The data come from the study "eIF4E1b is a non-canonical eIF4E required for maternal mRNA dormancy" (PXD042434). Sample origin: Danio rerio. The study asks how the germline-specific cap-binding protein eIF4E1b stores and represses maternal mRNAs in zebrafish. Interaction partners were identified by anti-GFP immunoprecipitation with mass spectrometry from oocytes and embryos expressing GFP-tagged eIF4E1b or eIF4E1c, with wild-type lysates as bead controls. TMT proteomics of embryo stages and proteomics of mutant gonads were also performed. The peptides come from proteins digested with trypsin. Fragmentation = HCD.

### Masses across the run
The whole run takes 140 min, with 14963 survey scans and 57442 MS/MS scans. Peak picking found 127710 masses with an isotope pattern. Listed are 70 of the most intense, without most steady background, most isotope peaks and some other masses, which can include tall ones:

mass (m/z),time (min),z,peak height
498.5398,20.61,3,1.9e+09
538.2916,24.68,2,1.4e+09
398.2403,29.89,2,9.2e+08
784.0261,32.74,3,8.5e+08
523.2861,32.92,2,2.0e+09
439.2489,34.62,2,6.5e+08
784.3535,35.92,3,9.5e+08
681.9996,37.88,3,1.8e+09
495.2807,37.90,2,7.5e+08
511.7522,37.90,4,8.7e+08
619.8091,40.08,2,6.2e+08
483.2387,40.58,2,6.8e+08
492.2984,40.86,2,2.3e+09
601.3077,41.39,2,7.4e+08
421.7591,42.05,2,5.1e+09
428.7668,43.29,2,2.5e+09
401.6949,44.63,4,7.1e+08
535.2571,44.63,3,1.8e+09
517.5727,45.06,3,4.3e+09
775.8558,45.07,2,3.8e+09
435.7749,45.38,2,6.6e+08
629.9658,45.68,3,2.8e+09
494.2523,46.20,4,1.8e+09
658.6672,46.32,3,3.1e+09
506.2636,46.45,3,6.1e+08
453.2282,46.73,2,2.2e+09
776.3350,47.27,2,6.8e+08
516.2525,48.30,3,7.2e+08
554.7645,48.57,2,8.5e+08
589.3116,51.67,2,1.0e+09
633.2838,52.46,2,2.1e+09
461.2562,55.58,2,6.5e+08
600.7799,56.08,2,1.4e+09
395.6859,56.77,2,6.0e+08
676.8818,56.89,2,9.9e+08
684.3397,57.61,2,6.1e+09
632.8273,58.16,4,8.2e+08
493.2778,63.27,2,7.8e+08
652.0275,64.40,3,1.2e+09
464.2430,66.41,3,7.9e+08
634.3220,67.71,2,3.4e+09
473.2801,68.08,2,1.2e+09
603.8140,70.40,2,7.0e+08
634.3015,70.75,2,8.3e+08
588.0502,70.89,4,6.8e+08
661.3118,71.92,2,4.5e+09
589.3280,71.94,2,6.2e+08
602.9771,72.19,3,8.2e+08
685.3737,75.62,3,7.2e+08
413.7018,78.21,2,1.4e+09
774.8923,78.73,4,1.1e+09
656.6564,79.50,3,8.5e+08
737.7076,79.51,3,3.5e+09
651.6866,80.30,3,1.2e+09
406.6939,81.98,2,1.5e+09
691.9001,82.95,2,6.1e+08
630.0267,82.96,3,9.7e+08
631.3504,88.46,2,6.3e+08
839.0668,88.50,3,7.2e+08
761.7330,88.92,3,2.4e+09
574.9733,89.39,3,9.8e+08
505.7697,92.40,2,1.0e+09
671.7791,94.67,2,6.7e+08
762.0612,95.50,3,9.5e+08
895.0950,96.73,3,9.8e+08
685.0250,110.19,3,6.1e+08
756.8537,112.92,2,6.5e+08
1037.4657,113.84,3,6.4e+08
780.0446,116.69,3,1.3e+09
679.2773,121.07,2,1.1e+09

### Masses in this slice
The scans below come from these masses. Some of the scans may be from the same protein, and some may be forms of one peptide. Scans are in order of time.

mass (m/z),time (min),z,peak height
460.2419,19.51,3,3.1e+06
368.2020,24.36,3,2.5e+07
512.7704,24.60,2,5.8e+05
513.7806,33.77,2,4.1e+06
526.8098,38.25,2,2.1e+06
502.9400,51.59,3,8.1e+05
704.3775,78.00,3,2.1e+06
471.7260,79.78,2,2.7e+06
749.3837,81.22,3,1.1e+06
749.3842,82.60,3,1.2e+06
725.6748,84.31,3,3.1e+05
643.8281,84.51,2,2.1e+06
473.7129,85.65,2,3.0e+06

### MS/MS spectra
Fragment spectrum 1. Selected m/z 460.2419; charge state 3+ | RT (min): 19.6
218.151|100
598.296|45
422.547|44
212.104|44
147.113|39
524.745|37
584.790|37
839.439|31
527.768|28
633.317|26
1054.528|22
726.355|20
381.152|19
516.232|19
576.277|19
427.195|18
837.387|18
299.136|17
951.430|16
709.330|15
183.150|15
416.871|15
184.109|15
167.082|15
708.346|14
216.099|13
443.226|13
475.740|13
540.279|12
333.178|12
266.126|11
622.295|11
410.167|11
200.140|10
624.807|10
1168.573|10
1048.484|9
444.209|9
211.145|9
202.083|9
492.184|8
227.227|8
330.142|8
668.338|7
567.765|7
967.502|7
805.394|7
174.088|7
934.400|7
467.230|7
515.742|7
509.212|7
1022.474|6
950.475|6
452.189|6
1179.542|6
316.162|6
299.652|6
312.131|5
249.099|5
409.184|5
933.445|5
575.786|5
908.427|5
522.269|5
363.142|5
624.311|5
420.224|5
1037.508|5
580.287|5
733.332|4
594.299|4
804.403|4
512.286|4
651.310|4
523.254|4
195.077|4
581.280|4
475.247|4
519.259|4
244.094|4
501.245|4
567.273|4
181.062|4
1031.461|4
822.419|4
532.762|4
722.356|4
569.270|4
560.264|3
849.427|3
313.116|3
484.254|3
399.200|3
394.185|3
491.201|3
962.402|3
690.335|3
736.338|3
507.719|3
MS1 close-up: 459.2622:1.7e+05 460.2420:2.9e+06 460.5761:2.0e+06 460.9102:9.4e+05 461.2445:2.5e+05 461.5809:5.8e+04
Identified fragments: 147.113 [y1 +K]; 218.151 [y2 +A]; 333.178 [y3 +D]; 598.296 [y5 +HQ]; 299.652 [y5++]; 726.355 [y6 +Q]; 839.439 [y7 +L]; 420.224 [y7++]; 967.502 [y8 +Q]; 484.254 [y8++]; 1054.528 [y9 +S]; 527.768 [y9++]; 1168.573 [y10 +N]; 584.790 [y10++]; 633.317 [y11++ +P]; 422.547 [y11+++]; 211.145 [b2 +LP]; 540.279 [b5 +NSQ]; 200.140 [y2-H2O]; 443.226 [y4-H2O]; 444.209 [y4-NH3]; 580.287 [y5-H2O]; 708.346 [y6-H2O]; 709.330 [y6-NH3]; 822.419 [y7-NH3]; 950.475 [y8-NH3]; 475.247 [y8-H2O++]; 475.740 [y8-NH3++]; 1037.508 [y9-NH3]; 519.259 [y9-NH3++]; 575.786 [y10-H2O++]; 576.277 [y10-NH3++]; 624.311 [y11-H2O++]; 624.807 [y11-NH3++]; 522.269 [b5-H2O]; 523.254 [b5-NH3]; 183.150 [a2]; 512.286 [a5]; 174.088 [int(NS-CO)]; 184.109 [int(PN-CO)]; 202.083 [int(NS)]; 212.104 [int(PN)]; 216.099 [int(SQ)]; 244.094 [int(QD)]; 266.126 [int(QH)]; 299.136 [int(PNS)]; 312.131 [int(NSQ-H2O)]; 330.142 [int(NSQ)]; 381.152 [int(HQD)]; 394.185 [int(QHQ)]; 427.195 [int(PNSQ)]; 452.189 [int(HQDA)]; 509.212 [int(QHQD)]; 668.338 [int(PNSQLQ)]
ID: LPNSQLQHQDAK - 0.99

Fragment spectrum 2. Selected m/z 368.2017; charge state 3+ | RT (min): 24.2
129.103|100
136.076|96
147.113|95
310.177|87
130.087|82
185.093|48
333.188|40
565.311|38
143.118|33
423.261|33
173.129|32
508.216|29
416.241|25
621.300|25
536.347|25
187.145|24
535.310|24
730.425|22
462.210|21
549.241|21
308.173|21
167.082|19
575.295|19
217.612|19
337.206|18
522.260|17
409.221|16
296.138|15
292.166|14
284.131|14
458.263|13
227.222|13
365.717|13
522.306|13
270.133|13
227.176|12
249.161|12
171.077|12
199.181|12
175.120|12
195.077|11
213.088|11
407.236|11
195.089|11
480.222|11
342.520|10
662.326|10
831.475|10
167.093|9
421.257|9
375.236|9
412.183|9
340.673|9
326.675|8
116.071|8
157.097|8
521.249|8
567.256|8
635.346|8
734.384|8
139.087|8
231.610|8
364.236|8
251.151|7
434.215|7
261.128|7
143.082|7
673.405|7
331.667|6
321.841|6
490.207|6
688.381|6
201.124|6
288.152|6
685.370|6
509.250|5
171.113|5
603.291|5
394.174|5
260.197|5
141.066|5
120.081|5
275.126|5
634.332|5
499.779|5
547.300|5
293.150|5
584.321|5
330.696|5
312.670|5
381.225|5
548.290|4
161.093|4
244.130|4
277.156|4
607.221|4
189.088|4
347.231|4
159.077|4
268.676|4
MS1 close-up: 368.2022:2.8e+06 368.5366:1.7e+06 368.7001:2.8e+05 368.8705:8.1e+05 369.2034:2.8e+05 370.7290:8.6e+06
Identified fragments: 147.113 [y1 +K]; 260.197 [y2 +L]; 423.261 [y3 +Y]; 536.347 [y4 +I]; 268.676 [y4++]; 673.405 [y5 +H]; 337.206 [y5++]; 730.425 [y6 +G]; 365.717 [y6++]; 567.256 [b5]; 284.131 [b5++]; 340.673 [b6++ +I]; 129.103 [y1-H2O]; 130.087 [y1-NH3]; 412.183 [b4-H2O]; 549.241 [b5-H2O]; 275.126 [b5-H2O++]; 662.326 [b6-H2O]; 331.667 [b6-H2O++]; 308.173 [int(GHI)]; 136.076 [Y immonium]
ID: DEKGHIYLK - 0.99

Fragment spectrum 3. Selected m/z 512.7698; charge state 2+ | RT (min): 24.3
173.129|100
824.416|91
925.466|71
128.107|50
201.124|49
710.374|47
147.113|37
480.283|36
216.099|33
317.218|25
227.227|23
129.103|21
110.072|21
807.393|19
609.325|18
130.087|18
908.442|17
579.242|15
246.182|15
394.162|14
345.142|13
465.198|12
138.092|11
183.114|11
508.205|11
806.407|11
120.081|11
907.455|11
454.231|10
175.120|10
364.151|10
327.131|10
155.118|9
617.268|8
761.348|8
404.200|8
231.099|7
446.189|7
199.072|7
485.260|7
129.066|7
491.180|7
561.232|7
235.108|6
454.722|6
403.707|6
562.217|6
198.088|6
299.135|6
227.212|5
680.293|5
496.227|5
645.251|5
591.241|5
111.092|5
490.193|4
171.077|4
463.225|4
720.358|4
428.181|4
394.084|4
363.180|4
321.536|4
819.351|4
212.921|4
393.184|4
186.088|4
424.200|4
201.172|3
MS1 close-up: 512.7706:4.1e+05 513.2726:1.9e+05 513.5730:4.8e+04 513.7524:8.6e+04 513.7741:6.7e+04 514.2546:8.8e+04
Identified fragments: 147.113 [y1 +K]; 246.182 [y2 +V]; 317.218 [y3 +A]; 480.283 [y4 +Y]; 609.325 [y5 +E]; 710.374 [y6 +T]; 824.416 [y7 +N]; 925.466 [y8 +T]; 201.124 [b2 +VT]; 129.103 [y1-H2O]; 130.087 [y1-NH3]; 806.407 [y7-H2O]; 807.393 [y7-NH3]; 403.707 [y7-H2O++]; 404.200 [y7-NH3++]; 907.455 [y8-H2O]; 908.442 [y8-NH3]; 454.231 [y8-H2O++]; 454.722 [y8-NH3++]; 183.114 [b2-H2O]; 761.348 [b7-H2O]; 173.129 [a2]; 198.088 [int(TN-H2O)]; 216.099 [int(TN)]; 231.099 [int(TE)]; 235.108 [int(YA)]; 327.131 [int(NTE-H2O)]; 345.142 [int(NTE)]; 364.151 [int(EYA)]; 394.162 [int(TEY)]; 446.189 [int(TNTE)]; 465.198 [int(TEYA)]; 508.205 [int(NTEY)]
ID: VTNTEYAVK - 0.99

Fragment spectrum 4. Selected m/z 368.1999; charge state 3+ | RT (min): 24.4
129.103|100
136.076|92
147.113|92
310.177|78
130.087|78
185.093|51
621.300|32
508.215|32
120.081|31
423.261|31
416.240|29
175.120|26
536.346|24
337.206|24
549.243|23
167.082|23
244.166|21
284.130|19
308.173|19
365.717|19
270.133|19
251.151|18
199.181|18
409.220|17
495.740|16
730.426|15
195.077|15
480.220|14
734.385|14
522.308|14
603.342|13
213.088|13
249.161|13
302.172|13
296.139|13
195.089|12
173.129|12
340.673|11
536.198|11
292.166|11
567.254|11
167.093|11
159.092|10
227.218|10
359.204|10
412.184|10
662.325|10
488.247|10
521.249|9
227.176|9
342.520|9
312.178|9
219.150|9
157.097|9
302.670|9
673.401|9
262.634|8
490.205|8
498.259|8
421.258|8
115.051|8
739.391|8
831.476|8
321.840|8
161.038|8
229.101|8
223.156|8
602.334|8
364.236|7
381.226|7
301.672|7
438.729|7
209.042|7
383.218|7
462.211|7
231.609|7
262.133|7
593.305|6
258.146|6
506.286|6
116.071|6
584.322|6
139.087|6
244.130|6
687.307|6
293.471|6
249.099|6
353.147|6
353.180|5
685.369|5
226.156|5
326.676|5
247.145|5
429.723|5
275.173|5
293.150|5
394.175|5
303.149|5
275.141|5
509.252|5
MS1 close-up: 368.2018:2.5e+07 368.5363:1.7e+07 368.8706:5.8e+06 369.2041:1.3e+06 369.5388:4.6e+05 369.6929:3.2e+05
Same precursor as scan 2 and at about the same time. Recurring here: scan 2's b6++, y1, y3, y4, y5, y5++, y6 and y6++.
Identified fragments: 147.113 [y1 +K]; 423.261 [y3 +YL]; 536.346 [y4 +I]; 673.401 [y5 +H]; 337.206 [y5++]; 730.426 [y6 +G]; 365.717 [y6++]; 567.254 [b5]; 284.130 [b5++]; 340.673 [b6++ +I]; 129.103 [y1-H2O]; 130.087 [y1-NH3]; 412.184 [b4-H2O]; 549.243 [b5-H2O]; 662.325 [b6-H2O]; 308.173 [int(GHI)]; 136.076 [Y immonium]
ID: DEKGHIYLK - 0.60; or DEKGHILYK - 0.25

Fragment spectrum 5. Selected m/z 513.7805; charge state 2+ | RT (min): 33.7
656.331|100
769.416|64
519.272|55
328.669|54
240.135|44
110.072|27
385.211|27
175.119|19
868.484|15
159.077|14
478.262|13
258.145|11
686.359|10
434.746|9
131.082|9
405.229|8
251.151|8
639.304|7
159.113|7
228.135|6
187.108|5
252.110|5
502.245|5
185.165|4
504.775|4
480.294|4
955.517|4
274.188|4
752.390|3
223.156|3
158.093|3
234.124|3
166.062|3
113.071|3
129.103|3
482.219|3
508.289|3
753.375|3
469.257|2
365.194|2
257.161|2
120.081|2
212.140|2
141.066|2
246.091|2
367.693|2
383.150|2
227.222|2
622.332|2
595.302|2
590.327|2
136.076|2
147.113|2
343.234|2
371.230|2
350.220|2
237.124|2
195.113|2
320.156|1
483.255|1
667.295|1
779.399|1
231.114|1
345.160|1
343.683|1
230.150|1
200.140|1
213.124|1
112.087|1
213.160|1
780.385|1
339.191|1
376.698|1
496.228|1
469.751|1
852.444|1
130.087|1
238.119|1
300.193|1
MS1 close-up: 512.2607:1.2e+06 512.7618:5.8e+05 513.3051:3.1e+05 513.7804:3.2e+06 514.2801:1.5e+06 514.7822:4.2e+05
Identified fragments: 175.119 [y1 +R]; 769.416 [y6]; 385.211 [y6++]; 868.484 [y7 +V]; 434.746 [y7++]; 955.517 [y8 +S]; 478.262 [y8++]; 159.077 [b2 +AS]; 258.145 [b3 +V]; 852.444 [b8]; 158.093 [y1-NH3]; 752.390 [y6-NH3]; 376.698 [y6-NH3++]; 469.257 [y8-H2O++]; 469.751 [y8-NH3++]; 141.066 [b2-H2O]; 240.135 [b3-H2O]; 131.082 [a2]; 230.150 [a3]; 504.775 [parent-H2O++]; 159.113 [int(SV-CO)]; 187.108 [int(SV)]; 112.087 [R-NH3 immonium]; 120.081 [F immonium]
ID: ASVFSFRGR - 0.75; or something else - 0.25

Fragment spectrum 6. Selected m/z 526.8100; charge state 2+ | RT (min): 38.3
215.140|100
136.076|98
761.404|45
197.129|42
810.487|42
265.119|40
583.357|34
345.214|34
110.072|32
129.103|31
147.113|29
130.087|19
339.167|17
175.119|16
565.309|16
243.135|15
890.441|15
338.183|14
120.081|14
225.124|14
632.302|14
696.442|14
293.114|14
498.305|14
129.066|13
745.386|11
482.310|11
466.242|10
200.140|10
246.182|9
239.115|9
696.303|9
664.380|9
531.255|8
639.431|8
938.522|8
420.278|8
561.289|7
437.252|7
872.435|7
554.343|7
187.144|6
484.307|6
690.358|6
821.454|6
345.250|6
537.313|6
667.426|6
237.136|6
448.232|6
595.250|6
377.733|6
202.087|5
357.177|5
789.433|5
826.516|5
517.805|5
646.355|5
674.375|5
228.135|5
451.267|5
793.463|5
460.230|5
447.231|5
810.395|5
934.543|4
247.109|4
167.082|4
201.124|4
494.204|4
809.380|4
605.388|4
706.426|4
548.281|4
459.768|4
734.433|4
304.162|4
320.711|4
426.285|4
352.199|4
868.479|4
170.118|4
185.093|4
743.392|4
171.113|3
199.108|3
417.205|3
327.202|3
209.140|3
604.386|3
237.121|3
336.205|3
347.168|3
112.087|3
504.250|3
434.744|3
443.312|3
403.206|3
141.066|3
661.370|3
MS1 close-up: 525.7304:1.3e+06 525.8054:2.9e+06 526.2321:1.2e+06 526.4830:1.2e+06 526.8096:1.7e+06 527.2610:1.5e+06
Identified fragments: 147.113 [y1 +K]; 246.182 [y2 +V]; 345.250 [y3 +V]; 482.310 [y4 +H]; 583.357 [y5 +T]; 696.442 [y6 +I]; 810.487 [y7 +N]; 243.135 [b2 +EI]; 357.177 [b3 +N]; 129.103 [y1-H2O]; 130.087 [y1-NH3]; 793.463 [y7-NH3]; 225.124 [b2-H2O]; 339.167 [b3-H2O]; 690.358 [b6-H2O]; 789.433 [b7-H2O]; 215.140 [a2]; 517.805 [parent-H2O++]; 336.205 [int(HVV)]; 338.183 [int(THV)]; 352.199 [int(ITH)]; 437.252 [int(THVV)]; 451.267 [int(ITHV)]; 466.242 [int(NITH)]; 110.072 [H immonium]
ID: EINITHVVK - 0.99
Looks chimeric with: YESLTDPTK (2+, m/z 527.26): 293.114 [b2]; 345.214 [y3]; 561.289 [y5]; 674.375 [y6]; 761.404 [y7]

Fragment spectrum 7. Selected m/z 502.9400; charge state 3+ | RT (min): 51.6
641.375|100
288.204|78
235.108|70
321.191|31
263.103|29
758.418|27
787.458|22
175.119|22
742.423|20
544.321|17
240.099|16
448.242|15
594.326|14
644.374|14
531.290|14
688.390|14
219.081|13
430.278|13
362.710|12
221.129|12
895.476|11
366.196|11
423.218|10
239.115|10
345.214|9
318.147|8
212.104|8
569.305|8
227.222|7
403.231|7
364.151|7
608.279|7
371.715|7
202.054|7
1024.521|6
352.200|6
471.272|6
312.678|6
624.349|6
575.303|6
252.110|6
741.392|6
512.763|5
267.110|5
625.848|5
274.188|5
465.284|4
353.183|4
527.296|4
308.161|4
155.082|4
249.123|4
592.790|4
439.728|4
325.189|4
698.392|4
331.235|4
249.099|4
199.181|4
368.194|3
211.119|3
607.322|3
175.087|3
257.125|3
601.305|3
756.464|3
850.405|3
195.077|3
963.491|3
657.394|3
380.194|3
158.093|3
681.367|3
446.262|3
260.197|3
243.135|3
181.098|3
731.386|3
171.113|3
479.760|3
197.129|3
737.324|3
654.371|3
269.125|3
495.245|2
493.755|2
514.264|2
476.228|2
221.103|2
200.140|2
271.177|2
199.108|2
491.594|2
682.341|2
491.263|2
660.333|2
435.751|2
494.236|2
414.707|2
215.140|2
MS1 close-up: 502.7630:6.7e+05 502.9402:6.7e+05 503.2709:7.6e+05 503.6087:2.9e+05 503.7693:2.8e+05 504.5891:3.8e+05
Identified fragments: 175.119 [y1 +R]; 288.204 [y2 +I]; 403.231 [y3 +D]; 531.290 [y4 +Q]; 644.374 [y5 +L]; 758.418 [y6 +N]; 895.476 [y7 +H]; 448.242 [y7++]; 1024.521 [y8 +E]; 512.763 [y8++]; 569.305 [y9++ +L]; 625.848 [y10++ +I]; 257.125 [b2 +QQ]; 158.093 [y1-NH3]; 271.177 [y2-NH3]; 514.264 [y4-NH3]; 741.392 [y6-NH3]; 439.728 [y7-NH3++]; 681.367 [y11-NH3++]; 239.115 [b2-H2O]; 240.099 [b2-NH3]; 352.200 [b3-H2O]; 353.183 [b3-NH3]; 465.284 [b4-H2O]; 594.326 [b5-H2O]; 731.386 [b6-H2O]; 366.196 [b6-H2O++]; 423.218 [b7-H2O++]; 479.760 [b8-H2O++]; 601.305 [b10-H2O++]; 380.194 [int(LEH)]; 494.236 [int(LEHN)]
ID: QQILEHNLQDIR - 0.99
Looks chimeric with: AM[Oxidation]VLEDALK (2+, m/z 503.27): 219.081 [b2]; 260.197 [y2]; 318.147 [b3]; 331.235 [y3]; 446.262 [y4]; 575.303 [y5]; 688.390 [y6]; 787.458 [y7]

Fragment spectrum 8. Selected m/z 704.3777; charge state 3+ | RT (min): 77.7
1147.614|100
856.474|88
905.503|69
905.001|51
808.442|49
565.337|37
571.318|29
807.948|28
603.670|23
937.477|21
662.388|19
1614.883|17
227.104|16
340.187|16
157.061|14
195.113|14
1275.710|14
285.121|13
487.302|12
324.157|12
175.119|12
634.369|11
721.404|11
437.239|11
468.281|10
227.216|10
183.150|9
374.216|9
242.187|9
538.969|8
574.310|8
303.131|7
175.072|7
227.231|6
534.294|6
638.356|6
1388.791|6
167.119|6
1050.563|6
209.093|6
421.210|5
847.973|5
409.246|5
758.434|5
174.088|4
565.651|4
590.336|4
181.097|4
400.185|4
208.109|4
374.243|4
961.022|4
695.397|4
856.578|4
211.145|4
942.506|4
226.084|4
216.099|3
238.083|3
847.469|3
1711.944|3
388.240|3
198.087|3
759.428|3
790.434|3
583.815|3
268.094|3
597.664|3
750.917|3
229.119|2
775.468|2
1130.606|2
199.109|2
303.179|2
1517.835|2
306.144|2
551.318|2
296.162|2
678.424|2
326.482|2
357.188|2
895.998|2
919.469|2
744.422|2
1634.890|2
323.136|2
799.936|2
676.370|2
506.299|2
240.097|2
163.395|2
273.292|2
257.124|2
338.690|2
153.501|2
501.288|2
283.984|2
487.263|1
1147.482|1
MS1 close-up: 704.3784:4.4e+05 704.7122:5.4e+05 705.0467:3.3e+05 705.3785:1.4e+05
Identified fragments: 175.119 [y1 +R]; 303.179 [y2 +Q]; 374.216 [y3 +A]; 487.302 [y4 +L]; 634.369 [y5 +F]; 721.404 [y6 +S]; 937.477 [y8 +ES]; 1050.563 [y9 +I]; 1147.614 [y10 +P]; 574.310 [y10++]; 1275.710 [y11 +K]; 638.356 [y11++]; 1388.791 [y12 +L]; 1517.835 [y13 +E]; 759.428 [y13++]; 1614.883 [y14 +P]; 807.948 [y14++]; 1711.944 [y15 +P]; 856.474 [y15++]; 905.001 [y16++ +P]; 603.670 [y16+++]; 175.072 [b2 +SS]; 303.131 [b3 +Q]; 400.185 [b4 +P]; 357.188 [y3-NH3]; 919.469 [y8-H2O]; 847.469 [y15-H2O++]; 895.998 [y16-H2O++]; 157.061 [b2-H2O]; 285.121 [b3-H2O]; 167.119 [int(PP-CO)]; 183.150 [int(PI-CO)]; 195.113 [int(PP)]; 198.087 [int(SQ-H2O)]; 199.109 [int(PE-CO)]; 209.093 [int(PE-H2O)]; 211.145 [int(PI)]; 216.099 [int(SQ)]; 227.104 [int(PE)]; 242.187 [int(LK)]; 306.144 [int(PPE-H2O)]; 324.157 [int(PPE)]; 340.187 [int(PEL)]; 421.210 [int(PPPE)]; 437.239 [int(PPEL)]; 468.281 [int(PELK)]; 534.294 [int(PPPEL)]; 565.337 [int(PPELK)]; 662.388 [int(PPPELK)]; 678.424 [int(PELKPI)]; 847.973 [y15-H2O++ isotope]; 905.503 [y16++ isotope]
ID: SSQPPPELKPIESSFLAQR - 0.99

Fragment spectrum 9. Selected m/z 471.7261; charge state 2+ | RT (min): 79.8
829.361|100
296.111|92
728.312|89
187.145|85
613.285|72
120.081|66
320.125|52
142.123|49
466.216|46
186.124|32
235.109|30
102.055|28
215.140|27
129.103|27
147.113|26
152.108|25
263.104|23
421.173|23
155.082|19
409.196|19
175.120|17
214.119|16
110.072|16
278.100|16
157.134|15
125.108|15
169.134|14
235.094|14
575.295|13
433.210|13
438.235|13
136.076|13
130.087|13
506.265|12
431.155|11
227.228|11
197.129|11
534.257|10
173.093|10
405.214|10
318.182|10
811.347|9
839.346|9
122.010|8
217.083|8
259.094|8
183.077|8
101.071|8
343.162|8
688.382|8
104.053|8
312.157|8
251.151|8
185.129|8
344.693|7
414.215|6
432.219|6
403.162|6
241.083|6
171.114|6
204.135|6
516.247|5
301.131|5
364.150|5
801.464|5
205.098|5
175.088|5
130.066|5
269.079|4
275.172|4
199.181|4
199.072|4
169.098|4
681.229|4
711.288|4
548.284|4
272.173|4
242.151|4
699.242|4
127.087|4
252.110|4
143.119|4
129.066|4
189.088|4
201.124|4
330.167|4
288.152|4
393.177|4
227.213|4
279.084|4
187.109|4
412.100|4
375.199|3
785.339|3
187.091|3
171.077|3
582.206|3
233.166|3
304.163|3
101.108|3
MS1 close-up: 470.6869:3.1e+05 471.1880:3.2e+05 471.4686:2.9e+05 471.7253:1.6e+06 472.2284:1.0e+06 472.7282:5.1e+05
Identified fragments: 147.113 [y1 +K]; 296.111 [y2 +C[+45.9877]]; 409.196 [y3 +L]; 466.216 [y4 +G]; 613.285 [y5 +F]; 728.312 [y6 +D]; 829.361 [y7 +T]; 215.140 [b2 +LT]; 330.167 [b3 +D]; 534.257 [b5 +FG]; 129.103 [y1-H2O]; 130.087 [y1-NH3]; 278.100 [y2-H2O]; 279.084 [y2-NH3]; 711.288 [y6-NH3]; 811.347 [y7-H2O]; 197.129 [b2-H2O]; 312.157 [b3-H2O]; 516.247 [b5-H2O]; 187.145 [a2]; 506.265 [a5]; 143.119 [int(GL-CO)]; 171.114 [int(GL)]; 189.088 [int(TD-CO)]; 199.072 [int(TD-H2O)]; 205.098 [int(FG)]; 217.083 [int(TD)]; 235.109 [int(DF-CO)]; 263.104 [int(DF)]; 318.182 [int(FGL)]; 320.125 [int(DFG)]; 364.150 [int(TDF)]; 421.173 [int(TDFG)]; 433.210 [int(DFGL)]; 101.108 [K immonium]; 120.081 [F immonium]
ID: LTDFGLC[+45.9877]K - 0.90

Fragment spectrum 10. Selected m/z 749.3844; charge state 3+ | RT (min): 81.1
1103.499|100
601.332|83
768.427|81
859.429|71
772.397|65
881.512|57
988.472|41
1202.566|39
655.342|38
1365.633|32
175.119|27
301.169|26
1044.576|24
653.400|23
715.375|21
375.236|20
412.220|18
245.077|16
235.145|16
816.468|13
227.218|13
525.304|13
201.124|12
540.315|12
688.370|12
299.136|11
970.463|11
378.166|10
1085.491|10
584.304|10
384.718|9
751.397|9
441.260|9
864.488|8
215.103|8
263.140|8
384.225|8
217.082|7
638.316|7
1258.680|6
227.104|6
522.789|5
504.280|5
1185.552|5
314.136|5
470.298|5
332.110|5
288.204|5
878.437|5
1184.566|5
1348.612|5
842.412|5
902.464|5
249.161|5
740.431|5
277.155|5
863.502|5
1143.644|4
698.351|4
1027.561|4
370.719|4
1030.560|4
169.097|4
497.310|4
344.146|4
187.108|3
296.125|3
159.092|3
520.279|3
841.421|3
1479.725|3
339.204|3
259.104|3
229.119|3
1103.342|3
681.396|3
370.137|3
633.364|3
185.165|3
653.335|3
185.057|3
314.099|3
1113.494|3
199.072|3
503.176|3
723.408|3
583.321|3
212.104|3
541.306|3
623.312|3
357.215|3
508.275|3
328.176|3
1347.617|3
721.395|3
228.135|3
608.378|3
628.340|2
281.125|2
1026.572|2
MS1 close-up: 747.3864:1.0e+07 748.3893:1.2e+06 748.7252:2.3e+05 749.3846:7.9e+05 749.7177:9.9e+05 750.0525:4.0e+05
Identified fragments: 175.119 [y1 +R]; 288.204 [y2 +L]; 375.236 [y3 +S]; 504.280 [y4 +E]; 601.332 [y5 +P]; 301.169 [y5++]; 715.375 [y6 +N]; 772.397 [y7 +G]; 859.429 [y8 +S]; 988.472 [y9 +E]; 1103.499 [y10 +D]; 1202.566 [y11 +V]; 1365.633 [y12 +Y]; 229.119 [b2 +DL]; 357.215 [b3 +K]; 655.342 [b6 +PSN]; 328.176 [b6++]; 768.427 [b7 +I]; 384.718 [b7++]; 881.512 [b8 +L]; 441.260 [b8++]; 1044.576 [b9 +Y]; 522.789 [b9++]; 1143.644 [b10 +V]; 1258.680 [b11 +D]; 583.321 [y5-H2O]; 584.304 [y5-NH3]; 698.351 [y6-NH3]; 841.421 [y8-H2O]; 970.463 [y9-H2O]; 1085.491 [y10-H2O]; 1184.566 [y11-H2O]; 1185.552 [y11-NH3]; 1347.617 [y12-H2O]; 1348.612 [y12-NH3]; 339.204 [b3-H2O]; 638.316 [b6-NH3]; 751.397 [b7-NH3]; 863.502 [b8-H2O]; 864.488 [b8-NH3]; 1026.572 [b9-H2O]; 201.124 [a2]; 740.431 [a7]; 187.108 [int(VD-CO)]; 199.072 [int(ES-H2O)]; 212.104 [int(NP)]; 215.103 [int(VD)]; 217.082 [int(ES)]; 227.104 [int(PE)]; 228.135 [int(NI)]; 235.145 [int(YV-CO)]; 245.077 [int(DE)]; 249.161 [int(LY-CO)]; 259.104 [int(SGN)]; 263.140 [int(YV)]; 277.155 [int(LY)]; 281.125 [int(PSN-H2O)]; 296.125 [int(PES-H2O)]; 299.136 [int(PSN)]; 314.099 [int(DES-H2O)]; 314.136 [int(PES)]; 332.110 [int(DES)]; 344.146 [int(VDE)]; 378.166 [int(YVD)]; 412.220 [int(PSNI)]; 525.304 [int(PSNIL)]; 688.370 [int(PSNILY)]
ID: DLKPSNILYVDESGNPESLR - 0.50; or DLKPSNILYVDESGNPESIR - 0.50

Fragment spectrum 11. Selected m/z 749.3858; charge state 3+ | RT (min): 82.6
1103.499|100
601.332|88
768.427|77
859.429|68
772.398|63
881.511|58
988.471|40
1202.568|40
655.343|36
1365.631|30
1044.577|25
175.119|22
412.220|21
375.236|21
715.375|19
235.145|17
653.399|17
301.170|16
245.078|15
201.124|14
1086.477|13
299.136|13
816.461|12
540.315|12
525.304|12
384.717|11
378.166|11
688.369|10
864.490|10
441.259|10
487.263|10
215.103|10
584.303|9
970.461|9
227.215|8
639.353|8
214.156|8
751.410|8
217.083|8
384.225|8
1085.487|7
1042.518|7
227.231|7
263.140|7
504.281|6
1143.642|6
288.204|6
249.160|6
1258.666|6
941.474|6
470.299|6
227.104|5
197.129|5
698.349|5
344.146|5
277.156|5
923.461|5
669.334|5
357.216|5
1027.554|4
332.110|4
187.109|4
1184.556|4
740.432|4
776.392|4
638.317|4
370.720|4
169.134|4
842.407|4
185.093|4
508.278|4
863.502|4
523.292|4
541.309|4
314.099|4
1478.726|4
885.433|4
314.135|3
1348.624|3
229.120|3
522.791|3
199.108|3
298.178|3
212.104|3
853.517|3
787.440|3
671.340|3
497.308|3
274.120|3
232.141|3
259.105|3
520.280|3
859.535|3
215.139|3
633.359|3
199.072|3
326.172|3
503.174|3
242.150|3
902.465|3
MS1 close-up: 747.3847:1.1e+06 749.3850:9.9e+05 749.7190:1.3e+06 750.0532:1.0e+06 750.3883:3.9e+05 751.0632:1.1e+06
Identified fragments: 175.119 [y1 +R]; 288.204 [y2 +L]; 375.236 [y3 +S]; 504.281 [y4 +E]; 601.332 [y5 +P]; 301.170 [y5++]; 715.375 [y6 +N]; 772.398 [y7 +G]; 859.429 [y8 +S]; 988.471 [y9 +E]; 1103.499 [y10 +D]; 1202.568 [y11 +V]; 1365.631 [y12 +Y]; 1478.726 [y13 +L]; 229.120 [b2 +DL]; 357.216 [b3 +K]; 655.343 [b6 +PSN]; 768.427 [b7 +I]; 384.717 [b7++]; 881.511 [b8 +L]; 441.259 [b8++]; 1044.577 [b9 +Y]; 522.791 [b9++]; 1143.642 [b10 +V]; 1258.666 [b11 +D]; 584.303 [y5-NH3]; 698.349 [y6-NH3]; 842.407 [y8-NH3]; 970.461 [y9-H2O]; 1085.487 [y10-H2O]; 1086.477 [y10-NH3]; 1184.556 [y11-H2O]; 523.292 [b5-H2O]; 638.317 [b6-NH3]; 863.502 [b8-H2O]; 864.490 [b8-NH3]; 1027.554 [b9-NH3]; 201.124 [a2]; 740.432 [a7]; 853.517 [a8]; 185.093 [int(PS)]; 187.109 [int(VD-CO)]; 199.072 [int(ES-H2O)]; 199.108 [int(PE-CO)]; 212.104 [int(NP)]; 215.103 [int(VD)]; 217.083 [int(ES)]; 227.104 [int(PE)]; 235.145 [int(YV-CO)]; 245.078 [int(DE)]; 249.160 [int(LY-CO)]; 259.105 [int(SGN)]; 263.140 [int(YV)]; 277.156 [int(LY)]; 299.136 [int(PSN)]; 314.099 [int(DES-H2O)]; 314.135 [int(PES)]; 332.110 [int(DES)]; 344.146 [int(VDE)]; 378.166 [int(YVD)]; 412.220 [int(PSNI)]; 525.304 [int(PSNIL)]; 688.369 [int(PSNILY)]
ID: DLKPSNILYVDESGNPESLR - 0.50; or DLKPSNILYVDESGNPESIR - 0.50

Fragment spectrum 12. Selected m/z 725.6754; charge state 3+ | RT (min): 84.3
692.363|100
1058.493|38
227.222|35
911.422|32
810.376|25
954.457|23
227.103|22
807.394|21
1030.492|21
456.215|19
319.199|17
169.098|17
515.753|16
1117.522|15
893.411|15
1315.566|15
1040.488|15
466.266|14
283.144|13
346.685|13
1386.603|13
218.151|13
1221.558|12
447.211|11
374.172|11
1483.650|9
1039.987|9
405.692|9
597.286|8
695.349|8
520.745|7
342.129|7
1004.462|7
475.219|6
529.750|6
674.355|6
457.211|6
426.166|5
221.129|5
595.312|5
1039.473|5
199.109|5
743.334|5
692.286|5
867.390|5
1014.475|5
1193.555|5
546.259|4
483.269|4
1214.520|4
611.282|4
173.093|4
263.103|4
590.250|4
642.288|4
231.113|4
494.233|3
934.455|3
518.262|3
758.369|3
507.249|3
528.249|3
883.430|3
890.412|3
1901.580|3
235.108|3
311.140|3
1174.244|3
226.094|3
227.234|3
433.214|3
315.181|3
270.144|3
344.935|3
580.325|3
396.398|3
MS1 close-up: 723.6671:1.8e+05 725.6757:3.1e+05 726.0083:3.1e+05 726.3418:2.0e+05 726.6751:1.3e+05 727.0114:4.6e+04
Identified fragments: 218.151 [y2 +AK]; 319.199 [y3 +T]; 466.266 [y4 +F]; 595.312 [y5 +E]; 692.363 [y6 +P]; 346.685 [y6++]; 807.394 [y7 +D]; 954.457 [y8 +F]; 1117.522 [y9 +Y]; 1039.473 [y18++]; 169.098 [b2 +PA]; 270.144 [b3 +T]; 483.269 [b5 +GR]; 580.325 [b6 +P]; 695.349 [b7 +D]; 810.376 [b8 +D]; 405.692 [b8++]; 911.422 [b9 +T]; 456.215 [b9++]; 1058.493 [b10 +F]; 529.750 [b10++]; 1221.558 [b11 +Y]; 611.282 [b11++]; 1483.650 [b13 +FD]; 674.355 [y6-H2O]; 893.411 [b9-H2O]; 447.211 [b9-H2O++]; 1040.488 [b10-H2O]; 520.745 [b10-H2O++]; 883.430 [a9]; 1030.492 [a10]; 1193.555 [a11]; 173.093 [int(AT)]; 199.109 [int(PE-CO)]; 227.103 [int(PE)]; 235.108 [int(FD-CO)]; 263.103 [int(FD)]; 283.144 [int(FY-CO)]; 311.140 [int(FY)]; 315.181 [int(TGR)]; 342.129 [int(DPE)]; 374.172 [int(PEF)]; 426.166 [int(YFD)]; 475.219 [int(PEFT)]; 546.259 [int(PEFTA)]
ID: PATGRPDDTFYFDPEFTAK - 0.99

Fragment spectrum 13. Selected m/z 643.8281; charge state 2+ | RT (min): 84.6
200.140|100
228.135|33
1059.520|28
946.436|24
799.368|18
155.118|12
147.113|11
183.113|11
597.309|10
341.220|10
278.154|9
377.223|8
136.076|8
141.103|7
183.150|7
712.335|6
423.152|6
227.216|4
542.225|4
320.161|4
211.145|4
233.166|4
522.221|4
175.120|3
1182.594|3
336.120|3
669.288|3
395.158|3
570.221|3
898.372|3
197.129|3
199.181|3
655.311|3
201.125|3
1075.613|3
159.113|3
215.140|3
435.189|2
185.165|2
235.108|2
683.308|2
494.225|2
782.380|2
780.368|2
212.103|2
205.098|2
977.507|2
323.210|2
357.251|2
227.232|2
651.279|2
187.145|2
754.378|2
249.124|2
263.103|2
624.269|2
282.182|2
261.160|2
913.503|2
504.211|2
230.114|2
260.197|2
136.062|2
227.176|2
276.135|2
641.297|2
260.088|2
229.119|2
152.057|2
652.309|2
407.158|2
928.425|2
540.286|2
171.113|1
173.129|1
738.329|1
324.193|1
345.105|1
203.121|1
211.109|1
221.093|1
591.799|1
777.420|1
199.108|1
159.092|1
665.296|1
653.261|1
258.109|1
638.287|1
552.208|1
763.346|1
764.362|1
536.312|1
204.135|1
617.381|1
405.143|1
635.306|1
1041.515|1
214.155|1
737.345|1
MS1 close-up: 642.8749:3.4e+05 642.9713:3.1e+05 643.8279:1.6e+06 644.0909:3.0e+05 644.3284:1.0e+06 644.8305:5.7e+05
Identified fragments: 147.113 [y1 +K]; 278.154 [y2 +M]; 377.223 [y3 +V]; 540.286 [y4 +Y]; 597.309 [y5 +G]; 712.335 [y6 +D]; 799.368 [y7 +S]; 946.436 [y8 +F]; 1059.520 [y9 +L]; 228.135 [b2 +NI]; 341.220 [b3 +L]; 928.425 [y8-H2O]; 1041.515 [y9-H2O]; 211.109 [b2-NH3]; 323.210 [b3-H2O]; 324.193 [b3-NH3]; 200.140 [a2]; 199.181 [int(IL-CO)]; 221.093 [int(GY)]; 227.176 [int(IL)]; 233.166 [int(LF-CO)]; 235.108 [int(FS)]; 260.088 [int(SDG)]; 261.160 [int(LF)]; 320.161 [int(GYV)]; 336.120 [int(DGY)]; 407.158 [int(FSDG)]; 423.152 [int(SDGY)]; 435.189 [int(DGYV)]; 136.076 [Y immonium]
ID: NILFSDGYVMK - 0.99

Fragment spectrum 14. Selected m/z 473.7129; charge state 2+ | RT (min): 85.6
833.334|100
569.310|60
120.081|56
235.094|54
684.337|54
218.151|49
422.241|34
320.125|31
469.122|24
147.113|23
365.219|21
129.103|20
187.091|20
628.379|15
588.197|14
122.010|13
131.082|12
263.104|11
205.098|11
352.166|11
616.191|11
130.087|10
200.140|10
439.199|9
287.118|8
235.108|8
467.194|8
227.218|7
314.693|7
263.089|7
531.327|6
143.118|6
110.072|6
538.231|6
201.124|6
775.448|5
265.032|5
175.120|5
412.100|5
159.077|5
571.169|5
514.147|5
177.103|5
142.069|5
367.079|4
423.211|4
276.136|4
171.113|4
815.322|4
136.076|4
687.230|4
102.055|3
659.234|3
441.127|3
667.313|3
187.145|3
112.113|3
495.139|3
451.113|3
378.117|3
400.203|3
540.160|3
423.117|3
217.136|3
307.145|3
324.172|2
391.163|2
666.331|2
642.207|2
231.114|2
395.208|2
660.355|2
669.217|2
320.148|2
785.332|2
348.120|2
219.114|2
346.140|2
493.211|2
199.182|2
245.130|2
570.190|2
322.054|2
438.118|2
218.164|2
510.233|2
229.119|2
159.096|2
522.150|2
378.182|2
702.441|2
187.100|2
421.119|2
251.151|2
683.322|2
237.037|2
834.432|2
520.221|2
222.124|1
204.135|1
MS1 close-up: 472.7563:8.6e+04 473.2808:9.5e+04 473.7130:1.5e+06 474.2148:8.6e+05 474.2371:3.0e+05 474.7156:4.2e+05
Identified fragments: 147.113 [y1 +K]; 218.151 [y2 +A]; 365.219 [y3 +F]; 422.241 [y4 +G]; 569.310 [y5 +F]; 684.337 [y6 +D]; 833.334 [y7 +C[+45.9877]]; 263.089 [b2 +IC[+45.9877]]; 378.117 [b3 +D]; 129.103 [y1-H2O]; 130.087 [y1-NH3]; 200.140 [y2-H2O]; 201.124 [y2-NH3]; 666.331 [y6-H2O]; 667.313 [y6-NH3]; 815.322 [y7-H2O]; 235.094 [a2]; 177.103 [int(FG-CO)]; 205.098 [int(FG)]; 219.114 [int(FA)]; 235.108 [int(DF-CO)]; 237.037 [int(C[+45.9877]D-CO)]; 263.104 [int(DF)]; 265.032 [int(C[+45.9877]D)]; 276.136 [int(GFA)]; 320.125 [int(DFG)]; 352.166 [int(FGF)]; 412.100 [int(C[+45.9877]DF)]; 467.194 [int(DFGF)]; 469.122 [int(C[+45.9877]DFG)]; 120.081 [F immonium]
ID: IC[+45.9877]DFGFAK - 0.90

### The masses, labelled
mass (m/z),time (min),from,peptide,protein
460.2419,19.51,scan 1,LPNSQLQHQDAK,rps6ka1
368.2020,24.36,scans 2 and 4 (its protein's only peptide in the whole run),DEKGHIYLK,Uncharacterized protein (A0AC58HBE8) (rests on one peptide)
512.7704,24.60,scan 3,VTNTEYAVK,rps6ka1
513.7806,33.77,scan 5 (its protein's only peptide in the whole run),ASVFSFRGR (uncertain),"scn1laa, if the peptide is right (rests on one peptide)"
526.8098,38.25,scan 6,EINITHVVK,rps6ka1
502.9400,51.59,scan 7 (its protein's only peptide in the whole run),QQILEHNLQDIR,stat3 (rests on one peptide)
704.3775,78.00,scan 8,SSQPPPELKPIESSFLAQR,rps6ka1
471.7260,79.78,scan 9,LTDFGLC[+45.9877]K,rps6ka1
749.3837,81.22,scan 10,DLKPSNILYVDESGNPESLR (I or L uncertain),rps6ka1
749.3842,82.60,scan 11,DLKPSNILYVDESGNPESLR (I or L uncertain),rps6ka1
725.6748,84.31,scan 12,PATGRPDDTFYFDPEFTAK,a variant or close relative of rps6ka1
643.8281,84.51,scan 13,NILFSDGYVMK,rps6ka1
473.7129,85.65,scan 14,IC[+45.9877]DFGFAK,rps6ka1

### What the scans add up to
- Scans 1, 3, 6, 8, 9, 10, 11, 12, 13 and 14: 9 peptides of Ribosomal protein S6 kinase (rps6ka1, A0AB32TB58) or of its close relatives.